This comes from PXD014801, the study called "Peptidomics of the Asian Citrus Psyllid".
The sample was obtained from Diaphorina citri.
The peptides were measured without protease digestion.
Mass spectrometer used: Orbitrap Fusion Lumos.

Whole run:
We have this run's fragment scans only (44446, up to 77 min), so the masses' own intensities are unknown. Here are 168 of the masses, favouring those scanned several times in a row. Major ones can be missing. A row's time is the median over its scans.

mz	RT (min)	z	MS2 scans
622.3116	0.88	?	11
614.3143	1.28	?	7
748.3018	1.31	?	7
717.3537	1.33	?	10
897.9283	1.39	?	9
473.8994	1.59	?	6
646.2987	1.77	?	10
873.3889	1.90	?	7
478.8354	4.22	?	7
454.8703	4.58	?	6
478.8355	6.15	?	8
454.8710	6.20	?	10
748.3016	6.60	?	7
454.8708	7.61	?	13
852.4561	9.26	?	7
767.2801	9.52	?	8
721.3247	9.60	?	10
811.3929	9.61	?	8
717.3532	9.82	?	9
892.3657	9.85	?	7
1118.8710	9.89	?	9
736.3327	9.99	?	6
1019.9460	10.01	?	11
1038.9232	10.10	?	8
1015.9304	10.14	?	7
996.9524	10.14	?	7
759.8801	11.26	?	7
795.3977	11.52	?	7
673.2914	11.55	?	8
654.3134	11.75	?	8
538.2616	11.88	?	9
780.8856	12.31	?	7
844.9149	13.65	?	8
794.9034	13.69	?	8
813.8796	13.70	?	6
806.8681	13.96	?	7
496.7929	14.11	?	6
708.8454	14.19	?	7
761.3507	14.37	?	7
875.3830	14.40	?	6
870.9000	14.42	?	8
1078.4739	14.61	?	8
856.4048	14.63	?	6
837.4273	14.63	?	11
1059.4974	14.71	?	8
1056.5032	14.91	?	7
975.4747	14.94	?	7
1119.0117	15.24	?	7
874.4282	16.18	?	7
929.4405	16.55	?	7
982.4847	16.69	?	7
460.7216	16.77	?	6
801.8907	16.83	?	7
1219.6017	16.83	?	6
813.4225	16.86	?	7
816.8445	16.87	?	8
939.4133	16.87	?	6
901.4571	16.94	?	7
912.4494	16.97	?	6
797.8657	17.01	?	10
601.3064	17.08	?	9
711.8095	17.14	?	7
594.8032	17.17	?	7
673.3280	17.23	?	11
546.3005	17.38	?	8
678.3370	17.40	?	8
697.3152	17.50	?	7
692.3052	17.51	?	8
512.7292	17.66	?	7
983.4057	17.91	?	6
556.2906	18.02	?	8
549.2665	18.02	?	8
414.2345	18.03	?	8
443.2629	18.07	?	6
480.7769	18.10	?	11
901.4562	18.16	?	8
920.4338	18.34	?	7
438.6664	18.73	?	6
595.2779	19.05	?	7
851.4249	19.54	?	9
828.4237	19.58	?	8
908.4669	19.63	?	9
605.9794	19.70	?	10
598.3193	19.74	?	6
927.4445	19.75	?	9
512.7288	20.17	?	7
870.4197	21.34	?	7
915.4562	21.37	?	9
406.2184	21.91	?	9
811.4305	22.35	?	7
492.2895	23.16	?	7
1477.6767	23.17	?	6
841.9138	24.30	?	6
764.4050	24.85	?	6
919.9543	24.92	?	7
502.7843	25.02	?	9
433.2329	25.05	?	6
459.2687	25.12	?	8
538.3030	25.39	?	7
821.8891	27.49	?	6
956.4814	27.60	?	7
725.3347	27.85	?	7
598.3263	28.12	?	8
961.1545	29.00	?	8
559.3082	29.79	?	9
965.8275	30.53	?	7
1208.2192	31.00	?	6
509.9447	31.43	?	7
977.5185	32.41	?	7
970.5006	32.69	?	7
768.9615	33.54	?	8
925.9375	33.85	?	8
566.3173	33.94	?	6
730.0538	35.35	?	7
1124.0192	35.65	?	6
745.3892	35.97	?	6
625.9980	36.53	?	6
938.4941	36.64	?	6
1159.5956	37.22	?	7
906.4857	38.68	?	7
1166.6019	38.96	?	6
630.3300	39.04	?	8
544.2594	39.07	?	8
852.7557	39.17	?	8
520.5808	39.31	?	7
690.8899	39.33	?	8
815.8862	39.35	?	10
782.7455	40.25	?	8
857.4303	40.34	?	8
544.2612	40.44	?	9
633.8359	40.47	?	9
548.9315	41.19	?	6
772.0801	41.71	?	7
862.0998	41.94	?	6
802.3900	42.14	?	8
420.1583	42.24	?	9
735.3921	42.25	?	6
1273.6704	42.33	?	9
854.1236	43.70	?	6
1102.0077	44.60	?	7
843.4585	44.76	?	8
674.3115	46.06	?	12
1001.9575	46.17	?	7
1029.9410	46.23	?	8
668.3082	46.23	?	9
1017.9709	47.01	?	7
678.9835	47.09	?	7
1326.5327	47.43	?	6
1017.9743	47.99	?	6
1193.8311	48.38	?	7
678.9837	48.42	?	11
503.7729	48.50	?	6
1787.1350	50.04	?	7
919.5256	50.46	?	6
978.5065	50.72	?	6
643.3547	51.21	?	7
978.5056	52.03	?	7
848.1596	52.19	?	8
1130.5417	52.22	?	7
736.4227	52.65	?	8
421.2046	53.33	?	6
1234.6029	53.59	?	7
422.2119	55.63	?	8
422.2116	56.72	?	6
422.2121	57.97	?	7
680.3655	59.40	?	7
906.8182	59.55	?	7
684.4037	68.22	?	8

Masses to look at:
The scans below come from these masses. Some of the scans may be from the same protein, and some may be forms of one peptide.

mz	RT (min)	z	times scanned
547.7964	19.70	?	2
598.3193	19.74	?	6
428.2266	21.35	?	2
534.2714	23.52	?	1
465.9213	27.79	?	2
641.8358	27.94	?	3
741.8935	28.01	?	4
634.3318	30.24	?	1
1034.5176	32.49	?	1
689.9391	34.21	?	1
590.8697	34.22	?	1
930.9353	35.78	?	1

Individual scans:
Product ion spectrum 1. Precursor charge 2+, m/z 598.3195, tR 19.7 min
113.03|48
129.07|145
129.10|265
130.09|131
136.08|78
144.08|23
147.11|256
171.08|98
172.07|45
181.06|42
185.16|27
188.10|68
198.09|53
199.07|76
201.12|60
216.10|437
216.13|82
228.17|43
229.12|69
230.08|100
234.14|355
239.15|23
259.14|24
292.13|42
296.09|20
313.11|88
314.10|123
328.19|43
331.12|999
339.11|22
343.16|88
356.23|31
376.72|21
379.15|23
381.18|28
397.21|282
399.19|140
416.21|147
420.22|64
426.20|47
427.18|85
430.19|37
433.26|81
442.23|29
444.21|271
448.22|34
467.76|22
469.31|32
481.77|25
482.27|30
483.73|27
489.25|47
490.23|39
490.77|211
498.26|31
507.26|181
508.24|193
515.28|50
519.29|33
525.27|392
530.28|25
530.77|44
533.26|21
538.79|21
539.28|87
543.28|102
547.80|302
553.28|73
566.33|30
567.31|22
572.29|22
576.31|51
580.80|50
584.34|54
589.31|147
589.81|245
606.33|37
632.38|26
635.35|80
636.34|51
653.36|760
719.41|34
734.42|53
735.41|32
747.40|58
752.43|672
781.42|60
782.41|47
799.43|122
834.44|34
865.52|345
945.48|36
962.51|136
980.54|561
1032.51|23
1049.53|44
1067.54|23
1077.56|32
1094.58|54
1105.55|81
Top candidate: TNDLVKQYSK
P(correct): 0.99
Protein: Citrate synthase (LOC103505689, A0A1S3CUV0)
Fragment assignments:
m/z 331.12: b3
m/z 653.36: y5
m/z 752.43: y6
m/z 980.54: y8
m/z 216.10: b2
m/z 525.27: y4
m/z 234.14: y2
m/z 865.52: y7
m/z 547.80: y9^2
m/z 397.21: y3
m/z 444.21: b4
m/z 129.10: y1-H2O
m/z 147.11: y1
m/z 589.81: precursor-NH3^2
m/z 490.77: y8^2
m/z 508.24: y4-NH3
m/z 507.26: y4-H2O
m/z 416.21: a4
m/z 589.31: precursor-H2O^2
m/z 130.09: y1-NH3
m/z 314.10: b3-NH3
m/z 799.43: b7
m/z 543.28: b5
m/z 230.08: internal ND
m/z 343.16: internal NDL
m/z 313.11: b3-H2O
m/z 539.28: y9-NH3^2
m/z 427.18: b4-NH3
m/z 216.13: y2-H2O
m/z 433.26: y7^2
m/z 635.35: y5-H2O
m/z 136.08: Y immonium
m/z 199.07: b2-NH3
m/z 229.12: internal DL
m/z 188.10: a2
m/z 420.22: internal KQY
m/z 781.42: b7-H2O
m/z 201.12: internal DL-CO
m/z 1094.58: y9
m/z 198.09: b2-H2O
m/z 734.42: y6-H2O
m/z 636.34: y5-NH3
m/z 515.28: a5
m/z 426.20: b4-H2O
m/z 1049.53: b9
m/z 228.17: internal VK
m/z 328.19: internal DLV
m/z 292.13: internal QY
m/z 519.29: internal VKQY
m/z 1077.56: y9-NH3
m/z 469.31: internal LVKQ
m/z 356.23: internal VKQ
m/z 482.27: y8-H2O^2+i
m/z 442.23: internal NDLV
m/z 481.77: y8-H2O^2
m/z 1032.51: b9-NH3
m/z 376.72: y6^2
m/z 538.79: y9-H2O^2

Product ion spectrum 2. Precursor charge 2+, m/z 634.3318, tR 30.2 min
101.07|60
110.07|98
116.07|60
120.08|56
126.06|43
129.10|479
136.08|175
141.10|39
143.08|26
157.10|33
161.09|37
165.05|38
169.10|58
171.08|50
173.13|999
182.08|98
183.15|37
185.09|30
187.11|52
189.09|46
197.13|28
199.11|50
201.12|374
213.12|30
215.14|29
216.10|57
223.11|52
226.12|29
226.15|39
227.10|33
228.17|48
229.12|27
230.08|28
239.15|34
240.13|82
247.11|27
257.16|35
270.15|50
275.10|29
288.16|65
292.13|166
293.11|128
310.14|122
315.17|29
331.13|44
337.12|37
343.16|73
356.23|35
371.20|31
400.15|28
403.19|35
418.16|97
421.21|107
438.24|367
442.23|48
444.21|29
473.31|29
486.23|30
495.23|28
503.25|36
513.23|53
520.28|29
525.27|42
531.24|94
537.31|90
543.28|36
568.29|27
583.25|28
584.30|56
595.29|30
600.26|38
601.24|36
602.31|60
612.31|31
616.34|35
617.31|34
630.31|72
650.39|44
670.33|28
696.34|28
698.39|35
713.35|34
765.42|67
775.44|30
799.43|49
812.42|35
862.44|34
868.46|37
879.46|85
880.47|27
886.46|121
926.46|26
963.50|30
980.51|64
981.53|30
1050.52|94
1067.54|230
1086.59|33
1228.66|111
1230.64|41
Top candidate: SLSTNDLVKQY
P(correct): 0.99
Protein: Citrate synthase (LOC103505689, A0A1S3CUV0)
Fragment assignments:
m/z 173.13: a2
m/z 201.12: b2
m/z 438.24: y3
m/z 1067.54: y9
m/z 136.08: Y immonium
m/z 292.13: y2-H2O
m/z 293.11: y2-NH3
m/z 310.14: y2
m/z 421.21: y3-NH3
m/z 182.08: y1
m/z 418.16: internal STND
m/z 1050.52: y9-NH3
m/z 537.31: y4
m/z 879.46: y7
m/z 343.16: internal NDL
m/z 765.42: y6
m/z 288.16: b3
m/z 980.51: y8
m/z 101.07: Q immonium
m/z 216.10: internal TN
m/z 171.08: internal ST-H2O
m/z 270.15: b3-H2O
m/z 228.17: internal VK
m/z 442.23: internal NDLV
m/z 189.09: internal ST
m/z 650.39: y5
m/z 331.13: internal TND
m/z 525.27: y9-H2O^2
m/z 600.26: b6-H2O
m/z 161.09: internal ST-CO
m/z 601.24: b6-NH3
m/z 503.25: b5
m/z 356.23: internal VKQ
m/z 812.42: b8-H2O
m/z 257.16: internal KQ
m/z 713.35: b7-H2O
m/z 862.44: y7-NH3
m/z 1086.59: b10
m/z 371.20: b4-H2O
m/z 444.21: internal TNDL
m/z 520.28: y4-NH3
m/z 230.08: internal ND
m/z 229.12: internal DL

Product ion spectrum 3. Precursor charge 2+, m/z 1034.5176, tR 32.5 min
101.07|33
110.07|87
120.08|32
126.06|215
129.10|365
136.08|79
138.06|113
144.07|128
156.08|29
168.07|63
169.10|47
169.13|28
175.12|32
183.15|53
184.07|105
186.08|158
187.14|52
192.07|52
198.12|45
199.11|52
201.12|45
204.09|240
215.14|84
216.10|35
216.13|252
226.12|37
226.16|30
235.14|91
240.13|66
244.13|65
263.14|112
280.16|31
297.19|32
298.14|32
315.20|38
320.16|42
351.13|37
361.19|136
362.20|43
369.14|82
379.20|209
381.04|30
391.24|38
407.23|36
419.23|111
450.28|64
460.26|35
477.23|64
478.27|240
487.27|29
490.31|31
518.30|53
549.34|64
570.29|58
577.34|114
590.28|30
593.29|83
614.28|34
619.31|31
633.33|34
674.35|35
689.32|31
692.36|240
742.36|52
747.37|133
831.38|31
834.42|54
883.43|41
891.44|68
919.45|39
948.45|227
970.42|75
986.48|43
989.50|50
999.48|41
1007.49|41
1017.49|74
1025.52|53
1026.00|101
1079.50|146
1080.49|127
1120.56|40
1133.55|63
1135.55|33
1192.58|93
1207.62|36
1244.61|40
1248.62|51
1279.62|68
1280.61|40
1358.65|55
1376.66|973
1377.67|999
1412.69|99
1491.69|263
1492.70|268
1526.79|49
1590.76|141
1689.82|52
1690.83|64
Top candidate: SKYVVDPSLMGGSPYSRPQ
P(correct): 0.99
Protein: Protein transport protein Sec31A (LOC103516994, A0A3Q0JEC0)
Fragment assignments:
m/z 1377.67: y13+i
m/z 1376.66: y13
m/z 1492.70: y14+i
m/z 1491.69: y14
m/z 216.13: b2
m/z 478.27: b4
m/z 692.36: b6
m/z 948.45: y9
m/z 379.20: b3
m/z 1079.50: y10
m/z 1590.76: y15
m/z 361.19: b3-H2O
m/z 747.37: y6
m/z 577.34: b5
m/z 263.14: internal YV
m/z 1026.00: precursor-NH3^2
m/z 1192.58: y11
m/z 235.14: internal YV-CO
m/z 136.08: Y immonium
m/z 891.44: y8
m/z 1279.62: y12
m/z 244.13: y2
m/z 477.23: internal YVVD
m/z 1690.83: y16+i
m/z 549.34: a5
m/z 1358.65: y13-H2O
m/z 834.42: y7
m/z 1025.52: precursor-H2O^2
m/z 1689.82: y16
m/z 199.11: b2-NH3
m/z 201.12: internal SL
m/z 198.12: b2-H2O
m/z 1120.56: b10
m/z 391.24: internal KYV
m/z 226.12: y2-H2O
m/z 674.35: b6-H2O
m/z 460.26: b4-H2O
m/z 101.07: Q immonium
m/z 487.27: y4

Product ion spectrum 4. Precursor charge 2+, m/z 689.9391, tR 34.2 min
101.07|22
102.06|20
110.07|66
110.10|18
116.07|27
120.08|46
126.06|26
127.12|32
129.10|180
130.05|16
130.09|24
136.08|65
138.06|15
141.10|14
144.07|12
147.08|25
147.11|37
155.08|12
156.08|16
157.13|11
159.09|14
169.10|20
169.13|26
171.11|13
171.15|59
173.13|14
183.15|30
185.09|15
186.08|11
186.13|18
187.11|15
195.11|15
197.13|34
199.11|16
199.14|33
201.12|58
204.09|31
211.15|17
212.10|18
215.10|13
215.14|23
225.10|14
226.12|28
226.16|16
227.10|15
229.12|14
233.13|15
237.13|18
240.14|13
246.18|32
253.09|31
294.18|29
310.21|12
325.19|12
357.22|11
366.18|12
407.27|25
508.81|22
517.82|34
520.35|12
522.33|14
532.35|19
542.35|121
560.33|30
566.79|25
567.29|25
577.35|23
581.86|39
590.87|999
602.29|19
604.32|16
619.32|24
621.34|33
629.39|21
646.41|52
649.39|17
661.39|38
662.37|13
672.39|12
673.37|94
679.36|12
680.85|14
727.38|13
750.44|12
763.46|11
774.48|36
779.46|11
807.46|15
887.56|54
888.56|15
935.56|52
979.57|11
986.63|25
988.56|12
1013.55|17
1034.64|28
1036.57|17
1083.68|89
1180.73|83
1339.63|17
Top candidate: VVPPVLIETGKVK
P(correct): 0.99
Protein: Citrate synthase (LOC103505689, A0A1S3CUV0)
Fragment assignments:
m/z 590.87: y11^2
m/z 129.10: y1-H2O
m/z 542.35: y10^2
m/z 1083.68: y10
m/z 1180.73: y11
m/z 171.15: a2
m/z 887.56: y8
m/z 581.86: y11-H2O^2
m/z 661.39: y6
m/z 147.11: y1
m/z 774.48: y7
m/z 197.13: internal VP
m/z 199.14: b2
m/z 246.18: y2
m/z 294.18: internal VPP
m/z 169.13: internal VP-CO
m/z 986.63: y9
m/z 407.27: internal PPVL
m/z 130.09: y1-NH3
m/z 102.06: E immonium
m/z 186.13: internal GK
m/z 649.39: internal PPVLIE
m/z 195.11: internal PP
m/z 520.35: internal PPVLI
m/z 310.21: internal PVL

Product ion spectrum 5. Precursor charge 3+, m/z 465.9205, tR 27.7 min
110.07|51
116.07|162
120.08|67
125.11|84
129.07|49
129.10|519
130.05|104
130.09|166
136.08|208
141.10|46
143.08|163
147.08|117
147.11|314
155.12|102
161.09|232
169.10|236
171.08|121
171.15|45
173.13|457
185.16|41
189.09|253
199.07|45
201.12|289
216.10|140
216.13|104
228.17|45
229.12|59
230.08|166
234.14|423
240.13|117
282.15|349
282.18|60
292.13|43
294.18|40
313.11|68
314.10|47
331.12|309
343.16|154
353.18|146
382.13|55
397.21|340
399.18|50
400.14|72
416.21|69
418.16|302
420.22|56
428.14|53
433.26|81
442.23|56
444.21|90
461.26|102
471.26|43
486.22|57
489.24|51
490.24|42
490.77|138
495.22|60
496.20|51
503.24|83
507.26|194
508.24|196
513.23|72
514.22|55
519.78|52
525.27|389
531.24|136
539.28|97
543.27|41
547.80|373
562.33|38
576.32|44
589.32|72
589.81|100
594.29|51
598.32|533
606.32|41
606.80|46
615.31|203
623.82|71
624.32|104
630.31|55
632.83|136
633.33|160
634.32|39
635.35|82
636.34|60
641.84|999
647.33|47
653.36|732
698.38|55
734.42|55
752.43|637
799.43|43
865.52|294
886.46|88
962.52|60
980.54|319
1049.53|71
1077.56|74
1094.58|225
Relative to scan 1, this peptide measures about 200.12 Da heavier. Recurring here: that scan's y5, y6, y7, y7^2, y8, y8^2, y9 and y9^2. Shifted by that mass: scan 1's b2 to 416.21 (b4 here), b3 to 531.24 (b5 here).
Top candidate: LSTNDLVKQYSK
P(correct): 0.99
Protein: Citrate synthase (LOC103505689, A0A1S3CUV0)
Fragment assignments:
m/z 641.84: y11^2
m/z 653.36: y5
m/z 752.43: y6
m/z 598.32: y10^2
m/z 129.10: y1-H2O
m/z 173.13: a2
m/z 234.14: y2
m/z 525.27: y4
m/z 547.80: y9^2
m/z 397.21: y3
m/z 980.54: y8
m/z 147.11: y1
m/z 331.12: internal TND
m/z 418.16: internal STND
m/z 865.52: y7
m/z 201.12: b2
m/z 189.09: internal ST
m/z 161.09: internal ST-CO
m/z 1094.58: y9
m/z 136.08: Y immonium
m/z 508.24: y4-NH3
m/z 507.26: y4-H2O
m/z 230.08: internal ND
m/z 130.09: y1-NH3
m/z 633.33: y11-NH3^2
m/z 343.16: internal NDL
m/z 216.10: internal TN
m/z 490.77: y8^2
m/z 632.83: y11-H2O^2
m/z 531.24: b5
m/z 171.08: internal ST-H2O
m/z 216.13: y2-H2O
m/z 589.81: y10-NH3^2
m/z 539.28: y9-NH3^2
m/z 444.21: internal TNDL
m/z 503.24: a5
m/z 635.35: y5-H2O
m/z 433.26: y7^2
m/z 1077.56: y9-NH3
m/z 513.23: b5-H2O
m/z 589.32: y10-H2O^2
m/z 416.21: b4
m/z 313.11: internal TND-H2O
m/z 962.52: y8-H2O
m/z 229.12: internal DL
m/z 420.22: internal KQY
m/z 442.23: internal NDLV
m/z 514.22: b5-NH3
m/z 734.42: y6-H2O
m/z 399.18: b4-NH3
m/z 228.17: internal VK
m/z 292.13: internal QY

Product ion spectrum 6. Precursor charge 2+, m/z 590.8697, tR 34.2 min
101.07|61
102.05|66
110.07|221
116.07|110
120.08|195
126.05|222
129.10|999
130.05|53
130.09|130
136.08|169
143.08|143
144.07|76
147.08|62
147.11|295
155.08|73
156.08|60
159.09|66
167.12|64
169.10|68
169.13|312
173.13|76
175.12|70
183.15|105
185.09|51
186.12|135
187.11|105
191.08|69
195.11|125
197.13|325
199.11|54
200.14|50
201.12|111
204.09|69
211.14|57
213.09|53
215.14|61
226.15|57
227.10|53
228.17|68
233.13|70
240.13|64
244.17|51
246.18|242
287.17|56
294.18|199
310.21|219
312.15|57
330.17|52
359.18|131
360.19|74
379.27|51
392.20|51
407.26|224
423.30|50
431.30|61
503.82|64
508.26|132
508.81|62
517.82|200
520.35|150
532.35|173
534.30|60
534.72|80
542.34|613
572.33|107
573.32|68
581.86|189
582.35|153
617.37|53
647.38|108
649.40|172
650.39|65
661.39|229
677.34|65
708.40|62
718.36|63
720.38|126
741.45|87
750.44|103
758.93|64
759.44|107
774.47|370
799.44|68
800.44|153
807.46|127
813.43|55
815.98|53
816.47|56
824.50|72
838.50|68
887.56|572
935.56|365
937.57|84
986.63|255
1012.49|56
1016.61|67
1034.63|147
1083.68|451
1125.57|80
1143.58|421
Against scan 4, this peptide measures about 198.14 Da lighter. Shared peaks include that scan's y1, y2, y6, y7, y8, y9, y10 and y10^2.
Top candidate: PPVLIETGKVK
P(correct): 0.99
Protein: Citrate synthase (LOC103505689, A0A1S3CUV0)
Fragment assignments:
m/z 129.10: y1-H2O
m/z 542.34: y10^2
m/z 887.56: y8
m/z 1083.68: y10
m/z 774.47: y7
m/z 935.56: b9
m/z 197.13: internal PV
m/z 169.13: internal PV-CO
m/z 147.11: y1
m/z 986.63: y9
m/z 246.18: y2
m/z 661.39: y6
m/z 407.26: b4
m/z 310.21: internal PVL
m/z 517.82: b10^2
m/z 294.18: b3
m/z 581.86: precursor-H2O^2
m/z 532.35: y5
m/z 649.40: b6
m/z 582.35: precursor-NH3^2
m/z 520.35: b5
m/z 1034.63: b10
m/z 186.12: internal GK
m/z 130.09: y1-NH3
m/z 807.46: b8
m/z 195.11: b2
m/z 750.44: b7
m/z 228.17: y2-H2O
m/z 1016.61: b10-H2O
m/z 102.05: E immonium
m/z 167.12: a2
m/z 508.81: b10-H2O^2
m/z 431.30: y4
m/z 287.17: internal TGK
m/z 379.27: a4
m/z 423.30: internal PVLI

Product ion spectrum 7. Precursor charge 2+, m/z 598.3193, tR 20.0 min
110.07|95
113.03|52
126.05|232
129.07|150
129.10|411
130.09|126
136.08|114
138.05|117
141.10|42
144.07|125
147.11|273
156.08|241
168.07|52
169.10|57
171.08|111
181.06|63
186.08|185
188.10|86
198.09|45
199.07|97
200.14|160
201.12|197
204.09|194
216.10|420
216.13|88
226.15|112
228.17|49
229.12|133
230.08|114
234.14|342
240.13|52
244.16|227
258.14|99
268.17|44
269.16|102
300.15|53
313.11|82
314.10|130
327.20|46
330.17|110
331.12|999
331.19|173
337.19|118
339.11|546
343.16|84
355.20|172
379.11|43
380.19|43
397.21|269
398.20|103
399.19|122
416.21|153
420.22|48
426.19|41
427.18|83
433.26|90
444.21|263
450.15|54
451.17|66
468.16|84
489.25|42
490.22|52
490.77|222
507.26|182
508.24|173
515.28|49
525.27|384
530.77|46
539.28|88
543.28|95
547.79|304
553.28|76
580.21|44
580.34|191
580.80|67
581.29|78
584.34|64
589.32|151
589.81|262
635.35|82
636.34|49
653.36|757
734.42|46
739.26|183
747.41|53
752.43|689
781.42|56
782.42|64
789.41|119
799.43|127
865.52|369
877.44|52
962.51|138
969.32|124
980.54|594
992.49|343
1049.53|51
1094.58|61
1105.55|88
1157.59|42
The same precursor as scan 1 and at about the same time. The peaks in common include scan 1's y5, y6, y7, y7^2, y8, y8^2, y9 and y9^2.
Top candidate: TNDLVKQYSK
P(correct): 0.99
Protein: Citrate synthase (LOC103505689, A0A1S3CUV0)
Fragment assignments:
m/z 331.12: b3
m/z 653.36: y5
m/z 752.43: y6
m/z 980.54: y8
m/z 216.10: b2
m/z 129.10: y1-H2O
m/z 525.27: y4
m/z 865.52: y7
m/z 234.14: y2
m/z 547.79: y9^2
m/z 147.11: y1
m/z 397.21: y3
m/z 444.21: b4
m/z 589.81: precursor-NH3^2
m/z 490.77: y8^2
m/z 201.12: internal DL-CO
m/z 507.26: y4-H2O
m/z 508.24: y4-NH3
m/z 416.21: a4
m/z 589.32: precursor-H2O^2
m/z 229.12: internal DL
m/z 314.10: b3-NH3
m/z 799.43: b7
m/z 130.09: y1-NH3
m/z 230.08: internal ND
m/z 136.08: Y immonium
m/z 199.07: b2-NH3
m/z 543.28: b5
m/z 433.26: y7^2
m/z 216.13: y2-H2O
m/z 539.28: y9-NH3^2
m/z 188.10: a2
m/z 343.16: internal NDL
m/z 427.18: b4-NH3
m/z 313.11: b3-H2O
m/z 635.35: y5-H2O
m/z 1094.58: y9
m/z 781.42: b7-H2O
m/z 1049.53: b9
m/z 515.28: a5
m/z 228.17: internal VK
m/z 420.22: internal KQY
m/z 734.42: y6-H2O
m/z 198.09: b2-H2O
m/z 426.19: b4-H2O

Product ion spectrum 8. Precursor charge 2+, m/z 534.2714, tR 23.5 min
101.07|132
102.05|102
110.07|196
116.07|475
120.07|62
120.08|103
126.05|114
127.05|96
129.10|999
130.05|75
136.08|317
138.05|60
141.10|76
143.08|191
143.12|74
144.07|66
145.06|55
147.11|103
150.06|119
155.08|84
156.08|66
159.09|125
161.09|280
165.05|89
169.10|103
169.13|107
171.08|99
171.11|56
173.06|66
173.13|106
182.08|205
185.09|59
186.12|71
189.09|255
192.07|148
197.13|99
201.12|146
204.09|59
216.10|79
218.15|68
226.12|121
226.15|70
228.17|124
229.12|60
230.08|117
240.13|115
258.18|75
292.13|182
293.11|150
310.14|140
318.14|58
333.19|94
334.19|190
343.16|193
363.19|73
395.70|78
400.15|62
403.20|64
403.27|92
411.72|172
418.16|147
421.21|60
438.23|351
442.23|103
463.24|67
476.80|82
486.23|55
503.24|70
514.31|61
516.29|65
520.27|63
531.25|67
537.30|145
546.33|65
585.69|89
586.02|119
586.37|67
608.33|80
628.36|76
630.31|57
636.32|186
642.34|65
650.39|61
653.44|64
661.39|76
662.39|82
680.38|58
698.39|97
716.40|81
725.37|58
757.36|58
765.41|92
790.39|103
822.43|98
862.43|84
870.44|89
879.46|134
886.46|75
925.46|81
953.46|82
Relative to scan 2, the neutral mass is about 200.12 Da lighter. The peaks in common include that scan's y1, y2, y3, y4, y5, y6 and y7. Shifted by that mass: that scan's b10 to 886.46 (b8 here).
Top candidate: STNDLVKQY
P(correct): 0.99
Protein: Citrate synthase (LOC103505689, A0A1S3CUV0)
Fragment assignments:
m/z 438.23: y3
m/z 136.08: Y immonium
m/z 161.09: a2
m/z 189.09: b2
m/z 182.08: y1
m/z 343.16: internal NDL
m/z 292.13: y2-H2O
m/z 293.11: y2-NH3
m/z 418.16: b4
m/z 537.30: y4
m/z 310.14: y2
m/z 879.46: y7
m/z 101.07: Q immonium
m/z 442.23: internal NDLV
m/z 171.08: b2-H2O
m/z 765.41: y6
m/z 862.43: y7-NH3
m/z 886.46: b8
m/z 520.27: y4-NH3
m/z 400.15: b4-H2O
m/z 650.39: y5
m/z 630.31: b6

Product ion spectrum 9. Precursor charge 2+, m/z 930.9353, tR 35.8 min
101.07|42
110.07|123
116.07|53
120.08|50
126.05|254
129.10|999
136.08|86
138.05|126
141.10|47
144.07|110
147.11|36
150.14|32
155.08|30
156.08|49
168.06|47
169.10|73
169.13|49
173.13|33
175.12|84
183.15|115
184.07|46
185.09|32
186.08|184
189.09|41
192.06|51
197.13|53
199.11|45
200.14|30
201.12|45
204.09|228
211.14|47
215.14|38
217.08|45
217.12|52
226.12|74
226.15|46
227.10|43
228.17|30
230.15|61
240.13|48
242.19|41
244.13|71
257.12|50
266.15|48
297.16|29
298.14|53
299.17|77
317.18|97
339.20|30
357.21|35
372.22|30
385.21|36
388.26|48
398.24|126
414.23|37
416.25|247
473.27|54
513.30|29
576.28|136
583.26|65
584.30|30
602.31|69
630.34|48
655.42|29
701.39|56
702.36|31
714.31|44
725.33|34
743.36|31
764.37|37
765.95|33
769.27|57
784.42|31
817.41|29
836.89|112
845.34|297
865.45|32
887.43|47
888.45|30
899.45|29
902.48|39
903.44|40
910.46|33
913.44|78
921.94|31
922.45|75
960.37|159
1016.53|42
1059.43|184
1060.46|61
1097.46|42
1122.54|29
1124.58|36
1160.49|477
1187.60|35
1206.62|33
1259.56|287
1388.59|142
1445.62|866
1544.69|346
Top candidate: STKVGEVTVDMMYGGMR
P(correct): 0.99
Protein: Citrate synthase (LOC103505689, A0A1S3CUV0)
Fragment assignments:
m/z 1445.62: y13
m/z 1160.49: y10
m/z 1544.69: y14
m/z 845.34: y7
m/z 1259.56: y11
m/z 416.25: b4
m/z 1059.43: y9
m/z 960.37: y8
m/z 1388.59: y12
m/z 398.24: b4-H2O
m/z 836.89: y15^2
m/z 317.18: b3
m/z 136.08: Y immonium
m/z 175.12: y1
m/z 299.17: b3-H2O
m/z 602.31: b6
m/z 583.26: y5
m/z 230.15: internal TK
m/z 701.39: b7
m/z 473.27: b5
m/z 388.26: a4
m/z 887.43: y16^2
m/z 201.12: internal VT
m/z 714.31: y6
m/z 1016.53: b10
m/z 189.09: b2
m/z 414.23: internal KVGE
m/z 385.21: internal VGEV
m/z 173.13: internal VT-CO
m/z 921.94: precursor-H2O^2
m/z 784.42: b8-H2O
m/z 228.17: internal KV
m/z 584.30: b6-H2O

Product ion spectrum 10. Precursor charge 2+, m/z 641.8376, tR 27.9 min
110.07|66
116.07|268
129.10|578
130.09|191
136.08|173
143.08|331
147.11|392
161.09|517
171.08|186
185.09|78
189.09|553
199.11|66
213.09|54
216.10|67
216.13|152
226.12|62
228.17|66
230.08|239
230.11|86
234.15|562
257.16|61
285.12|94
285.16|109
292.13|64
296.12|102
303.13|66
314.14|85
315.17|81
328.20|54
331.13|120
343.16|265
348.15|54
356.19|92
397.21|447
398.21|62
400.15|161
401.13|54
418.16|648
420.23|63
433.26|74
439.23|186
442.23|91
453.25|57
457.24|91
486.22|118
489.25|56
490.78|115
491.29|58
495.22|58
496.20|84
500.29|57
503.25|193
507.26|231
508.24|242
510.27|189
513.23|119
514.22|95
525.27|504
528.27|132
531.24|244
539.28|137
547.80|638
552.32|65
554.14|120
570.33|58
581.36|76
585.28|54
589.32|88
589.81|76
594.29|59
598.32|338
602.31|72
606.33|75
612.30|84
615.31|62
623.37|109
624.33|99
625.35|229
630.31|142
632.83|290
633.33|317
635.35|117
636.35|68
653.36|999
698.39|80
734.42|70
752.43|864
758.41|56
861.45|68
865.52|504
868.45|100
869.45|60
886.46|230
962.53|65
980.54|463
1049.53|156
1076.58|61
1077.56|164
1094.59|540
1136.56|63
Against scan 1, the neutral mass is about 87.04 Da heavier. Shared peaks include that scan's y5, y6, y7, y7^2, y8, y8^2, y9 and y9^2. Moved by the same mass: that scan's b2 to 303.13 (b3 here), b3 to 418.16 (b4 here), b4 to 531.24 (b5 here), b5 to 630.31 (b6 here), b7 to 886.46 (b8 here).
Top candidate: STNDLVKQYSK
P(correct): 0.99
Protein: Citrate synthase (LOC103505689, A0A1S3CUV0)
Fragment assignments:
m/z 653.36: y5
m/z 752.43: y6
m/z 418.16: b4
m/z 547.80: y9^2
m/z 129.10: y1-H2O
m/z 234.15: y2
m/z 189.09: b2
m/z 1094.59: y9
m/z 161.09: a2
m/z 865.52: y7
m/z 525.27: y4
m/z 980.54: y8
m/z 397.21: y3
m/z 147.11: y1
m/z 598.32: y10^2
m/z 633.33: precursor-NH3^2
m/z 632.83: precursor-H2O^2
m/z 343.16: internal NDL
m/z 531.24: b5
m/z 508.24: y4-NH3
m/z 230.08: internal ND
m/z 507.26: y4-H2O
m/z 886.46: b8
m/z 503.25: a5
m/z 130.09: y1-NH3
m/z 171.08: b2-H2O
m/z 136.08: Y immonium
m/z 1077.56: y9-NH3
m/z 400.15: b4-H2O
m/z 1049.53: b9
m/z 216.13: y2-H2O
m/z 630.31: b6
m/z 539.28: y9-NH3^2
m/z 331.13: internal TND
m/z 513.23: b5-H2O
m/z 635.35: y5-H2O
m/z 490.78: y8^2
m/z 868.45: b8-H2O
m/z 514.22: b5-NH3
m/z 285.12: b3-H2O
m/z 442.23: internal NDLV
m/z 589.32: y10-H2O^2
m/z 612.30: b6-H2O
m/z 589.81: y10-NH3^2
m/z 433.26: y7^2
m/z 602.31: a6
m/z 734.42: y6-H2O
m/z 216.10: internal TN
m/z 228.17: internal VK
m/z 303.13: b3
m/z 962.53: y8-H2O
m/z 292.13: internal QY
m/z 420.23: internal KQY
m/z 1136.56: b10
m/z 1076.58: y9-H2O
m/z 257.16: internal KQ
m/z 869.45: b8-NH3
m/z 758.41: b7
m/z 401.13: b4-NH3

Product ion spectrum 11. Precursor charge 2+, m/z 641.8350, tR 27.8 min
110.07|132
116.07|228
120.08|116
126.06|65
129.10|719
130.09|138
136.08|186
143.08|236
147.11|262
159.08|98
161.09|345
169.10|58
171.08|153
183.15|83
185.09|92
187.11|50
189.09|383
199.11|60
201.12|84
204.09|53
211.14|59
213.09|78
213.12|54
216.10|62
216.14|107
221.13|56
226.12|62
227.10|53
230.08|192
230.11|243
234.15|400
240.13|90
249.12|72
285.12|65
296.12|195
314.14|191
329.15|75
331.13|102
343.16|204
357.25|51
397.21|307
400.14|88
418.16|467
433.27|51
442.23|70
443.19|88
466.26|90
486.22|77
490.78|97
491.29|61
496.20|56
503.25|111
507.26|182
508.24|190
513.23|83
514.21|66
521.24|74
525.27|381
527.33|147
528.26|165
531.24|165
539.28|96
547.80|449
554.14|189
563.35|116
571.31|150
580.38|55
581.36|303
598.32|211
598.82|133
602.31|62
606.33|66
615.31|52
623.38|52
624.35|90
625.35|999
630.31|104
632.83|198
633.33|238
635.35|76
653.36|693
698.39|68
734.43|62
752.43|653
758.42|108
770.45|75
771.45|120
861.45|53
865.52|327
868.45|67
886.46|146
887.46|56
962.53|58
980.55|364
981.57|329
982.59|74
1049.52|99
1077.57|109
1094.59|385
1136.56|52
Same precursor as scan 10 and at about the same time. Recurring here: scan 10's y6, y7, y7^2, y8, y8^2, y9, y9^2 and y10^2.
Top candidate: STNDLVKQYSK
P(correct): 0.99
Protein: Citrate synthase (LOC103505689, A0A1S3CUV0)
Fragment assignments:
m/z 129.10: y1-H2O
m/z 653.36: y5
m/z 752.43: y6
m/z 418.16: b4
m/z 547.80: y9^2
m/z 234.15: y2
m/z 1094.59: y9
m/z 189.09: b2
m/z 525.27: y4
m/z 980.55: y8
m/z 161.09: a2
m/z 865.52: y7
m/z 397.21: y3
m/z 147.11: y1
m/z 633.33: precursor-H2O^2+i
m/z 598.32: y10^2
m/z 343.16: internal NDL
m/z 632.83: precursor-H2O^2
m/z 230.08: internal ND
m/z 508.24: y4-NH3
m/z 136.08: Y immonium
m/z 507.26: y4-H2O
m/z 531.24: b5
m/z 171.08: b2-H2O
m/z 886.46: b8
m/z 130.09: y1-NH3
m/z 503.25: a5
m/z 1077.57: y9-NH3
m/z 216.14: y2-H2O
m/z 630.31: b6
m/z 331.13: internal TND
m/z 1049.52: b9
m/z 490.78: y8^2
m/z 539.28: y9-NH3^2
m/z 400.14: b4-H2O
m/z 513.23: b5-H2O
m/z 635.35: y5-H2O
m/z 868.45: b8-H2O
m/z 514.21: b5-NH3
m/z 285.12: b3-H2O
m/z 602.31: a6
m/z 734.43: y6-H2O
m/z 216.10: internal TN
m/z 962.53: y8-H2O
m/z 1136.56: b10
m/z 433.27: y7^2

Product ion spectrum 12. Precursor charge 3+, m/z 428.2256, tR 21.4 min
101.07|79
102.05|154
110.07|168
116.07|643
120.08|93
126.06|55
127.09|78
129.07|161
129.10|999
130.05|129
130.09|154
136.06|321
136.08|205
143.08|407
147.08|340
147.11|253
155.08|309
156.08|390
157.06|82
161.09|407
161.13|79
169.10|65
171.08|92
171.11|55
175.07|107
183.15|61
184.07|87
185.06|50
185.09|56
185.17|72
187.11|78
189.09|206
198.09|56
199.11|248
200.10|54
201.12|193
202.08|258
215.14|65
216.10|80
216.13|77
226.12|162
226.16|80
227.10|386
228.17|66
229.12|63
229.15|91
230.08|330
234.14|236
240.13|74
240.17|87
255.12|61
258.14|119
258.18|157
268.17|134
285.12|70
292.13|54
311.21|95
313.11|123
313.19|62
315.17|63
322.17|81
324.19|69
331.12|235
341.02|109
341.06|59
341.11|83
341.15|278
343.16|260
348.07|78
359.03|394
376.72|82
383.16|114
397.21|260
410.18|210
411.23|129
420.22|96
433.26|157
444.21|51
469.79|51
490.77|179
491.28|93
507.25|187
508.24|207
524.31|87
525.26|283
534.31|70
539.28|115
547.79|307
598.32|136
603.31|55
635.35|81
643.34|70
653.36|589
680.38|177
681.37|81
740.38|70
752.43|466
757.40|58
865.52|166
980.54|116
Same neutral mass as scan 11, in a different charge state, but 6 min earlier. Recurring here: scan 11's y5, y6, y7, y7^2, y8, y8^2, y9^2 and y10^2.
Top candidate: STNDLVKQYSK
P(correct): 0.99
Protein: Citrate synthase (LOC103505689, A0A1S3CUV0)
Fragment assignments:
m/z 129.10: y1-H2O
m/z 653.36: y5
m/z 752.43: y6
m/z 161.09: a2
m/z 547.79: y9^2
m/z 525.26: y4
m/z 343.16: internal NDL
m/z 397.21: y3
m/z 147.11: y1
m/z 199.11: y3^2
m/z 234.14: y2
m/z 331.12: internal TND
m/z 508.24: y4-NH3
m/z 189.09: b2
m/z 136.08: Y immonium
m/z 507.25: y4-H2O
m/z 490.77: y8^2
m/z 865.52: y7
m/z 433.26: y7^2
m/z 130.09: y1-NH3
m/z 598.32: y10^2
m/z 313.11: internal TND-H2O
m/z 980.54: y8
m/z 539.28: y9-NH3^2
m/z 420.22: internal KQY
m/z 171.08: b2-H2O
m/z 376.72: y6^2
m/z 635.35: y5-H2O
m/z 101.07: Q immonium
m/z 216.13: y2-H2O
m/z 285.12: b3-H2O
m/z 444.21: internal TNDL

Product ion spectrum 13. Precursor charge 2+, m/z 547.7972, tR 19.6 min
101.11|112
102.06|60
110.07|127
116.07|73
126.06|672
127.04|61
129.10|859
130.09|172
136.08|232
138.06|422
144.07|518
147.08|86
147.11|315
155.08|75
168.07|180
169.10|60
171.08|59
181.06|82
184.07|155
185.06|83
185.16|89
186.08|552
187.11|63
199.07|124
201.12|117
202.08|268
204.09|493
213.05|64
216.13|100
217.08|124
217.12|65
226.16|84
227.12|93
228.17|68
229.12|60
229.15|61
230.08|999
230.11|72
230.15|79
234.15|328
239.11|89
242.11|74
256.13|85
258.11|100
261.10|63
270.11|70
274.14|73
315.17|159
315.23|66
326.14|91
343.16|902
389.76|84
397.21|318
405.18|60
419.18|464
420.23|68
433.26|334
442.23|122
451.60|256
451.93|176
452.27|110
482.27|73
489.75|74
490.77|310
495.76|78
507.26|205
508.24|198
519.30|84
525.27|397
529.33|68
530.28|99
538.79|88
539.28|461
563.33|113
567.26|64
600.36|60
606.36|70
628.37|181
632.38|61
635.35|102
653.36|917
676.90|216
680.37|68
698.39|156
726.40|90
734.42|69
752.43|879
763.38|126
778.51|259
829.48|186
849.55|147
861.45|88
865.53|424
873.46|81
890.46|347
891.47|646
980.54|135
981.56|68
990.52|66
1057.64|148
Against scan 7, the neutral mass is about 101.04 Da lighter. Shared peaks include that scan's y2, y3, y4, y5, y6, y7^2, y8 and y8^2. Moved by the same mass: scan 7's b3 to 230.08 (b2 here), b4 to 343.16 (b3 here), b5 to 442.23 (b4 here), b7 to 698.39 (b6 here).
Top candidate: NDLVKQYSK
P(correct): 0.99
Protein: Citrate synthase (LOC103505689, A0A1S3CUV0)
Fragment assignments:
m/z 230.08: b2
m/z 653.36: y5
m/z 343.16: b3
m/z 752.43: y6
m/z 129.10: y1-H2O
m/z 539.28: precursor-NH3^2
m/z 525.27: y4
m/z 433.26: y7^2
m/z 234.15: y2
m/z 397.21: y3
m/z 147.11: y1
m/z 490.77: y8^2
m/z 202.08: a2
m/z 136.08: Y immonium
m/z 507.26: y4-H2O
m/z 508.24: y4-NH3
m/z 130.09: y1-NH3
m/z 315.17: a3
m/z 698.39: b6
m/z 980.54: y8
m/z 442.23: b4
m/z 201.12: internal DL-CO
m/z 101.11: K immonium
m/z 635.35: y5-H2O
m/z 216.13: y2-H2O
m/z 326.14: b3-NH3
m/z 538.79: precursor-H2O^2
m/z 861.45: b7
m/z 734.42: y6-H2O
m/z 420.23: internal KQY
m/z 680.37: b6-H2O
m/z 228.17: internal VK
m/z 217.12: y2-NH3
m/z 213.05: b2-NH3
m/z 229.12: internal DL

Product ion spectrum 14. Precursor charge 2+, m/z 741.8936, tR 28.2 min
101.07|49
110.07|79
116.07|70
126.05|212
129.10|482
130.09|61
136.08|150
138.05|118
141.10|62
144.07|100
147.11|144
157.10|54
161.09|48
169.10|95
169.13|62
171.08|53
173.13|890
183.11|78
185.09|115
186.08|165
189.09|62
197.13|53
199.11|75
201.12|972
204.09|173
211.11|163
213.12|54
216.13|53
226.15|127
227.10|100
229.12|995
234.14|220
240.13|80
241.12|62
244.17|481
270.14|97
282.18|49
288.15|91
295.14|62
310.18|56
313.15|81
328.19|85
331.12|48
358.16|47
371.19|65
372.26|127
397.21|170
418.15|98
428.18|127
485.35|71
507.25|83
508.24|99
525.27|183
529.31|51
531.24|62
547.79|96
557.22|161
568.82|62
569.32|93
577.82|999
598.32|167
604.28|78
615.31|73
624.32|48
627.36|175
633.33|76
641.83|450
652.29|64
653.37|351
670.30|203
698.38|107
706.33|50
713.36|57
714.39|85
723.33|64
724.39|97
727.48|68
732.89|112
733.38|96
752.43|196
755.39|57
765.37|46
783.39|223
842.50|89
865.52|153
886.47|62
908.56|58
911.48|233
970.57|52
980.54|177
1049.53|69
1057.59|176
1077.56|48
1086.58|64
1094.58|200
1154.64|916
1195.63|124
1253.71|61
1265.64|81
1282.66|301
Relative to scan 5, the neutral mass is about 87.03 Da heavier. Shared peaks include scan 5's y5, y6, y7, y8, y9, y9^2, y10^2 and y11^2. Moved by the same mass: that scan's b2 to 288.15 (b3 here).
Top candidate: SLSTNDLVKQYSK
P(correct): 0.99
Protein: Citrate synthase (LOC103505689, A0A1S3CUV0)
Fragment assignments:
m/z 201.12: b2
m/z 173.13: a2
m/z 129.10: y1-H2O
m/z 641.83: y11^2
m/z 653.37: y5
m/z 1282.66: y11
m/z 234.14: y2
m/z 1094.58: y9
m/z 752.43: y6
m/z 525.27: y4
m/z 980.54: y8
m/z 397.21: y3
m/z 598.32: y10^2
m/z 865.52: y7
m/z 136.08: Y immonium
m/z 147.11: y1
m/z 1195.63: y10
m/z 732.89: precursor-H2O^2
m/z 698.38: y12^2
m/z 508.24: y4-NH3
m/z 418.15: internal STND
m/z 270.14: b3-H2O
m/z 733.38: precursor-NH3^2
m/z 547.79: y9^2
m/z 288.15: b3
m/z 328.19: internal DLV
m/z 507.25: y4-H2O
m/z 1265.64: y11-NH3
m/z 183.11: b2-H2O
m/z 633.33: y11-NH3^2
m/z 371.19: b4-H2O
m/z 1086.58: b10
m/z 130.09: y1-NH3
m/z 216.13: y2-H2O
m/z 101.07: Q immonium
m/z 1077.56: y9-NH3
m/z 331.12: internal TND

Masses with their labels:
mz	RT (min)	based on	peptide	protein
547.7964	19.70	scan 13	NDLVKQYSK	Citrate synthase (A0A1S3CUV0)
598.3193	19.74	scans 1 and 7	TNDLVKQYSK	Citrate synthase (A0A1S3CUV0)
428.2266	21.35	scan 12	STNDLVKQYSK	Citrate synthase (A0A1S3CUV0)
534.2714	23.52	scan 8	STNDLVKQY	Citrate synthase (A0A1S3CUV0)
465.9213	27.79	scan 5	LSTNDLVKQYSK	Citrate synthase (A0A1S3CUV0)
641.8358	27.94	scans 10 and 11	STNDLVKQYSK	Citrate synthase (A0A1S3CUV0)
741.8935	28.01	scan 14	SLSTNDLVKQYSK	Citrate synthase (A0A1S3CUV0)
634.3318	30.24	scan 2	SLSTNDLVKQY	Citrate synthase (A0A1S3CUV0)
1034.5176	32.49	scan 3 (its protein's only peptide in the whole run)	SKYVVDPSLMGGSPYSRPQ	Protein transport protein Sec31A (A0A3Q0JEC0) (rests on one peptide)
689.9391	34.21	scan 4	VVPPVLIETGKVK	Citrate synthase (A0A1S3CUV0)
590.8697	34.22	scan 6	PPVLIETGKVK	Citrate synthase (A0A1S3CUV0)
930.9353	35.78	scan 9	STKVGEVTVDMMYGGMR	Citrate synthase (A0A1S3CUV0)

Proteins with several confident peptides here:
- Scans 1, 2, 4, 5, 6, 7, 8, 9, 10, 11, 12, 13 and 14: 10 peptides of Citrate synthase (LOC103505689, A0A1S3CUV0). These scans cover residues 56-72, 383-395 and 451-463 of its 463 residues.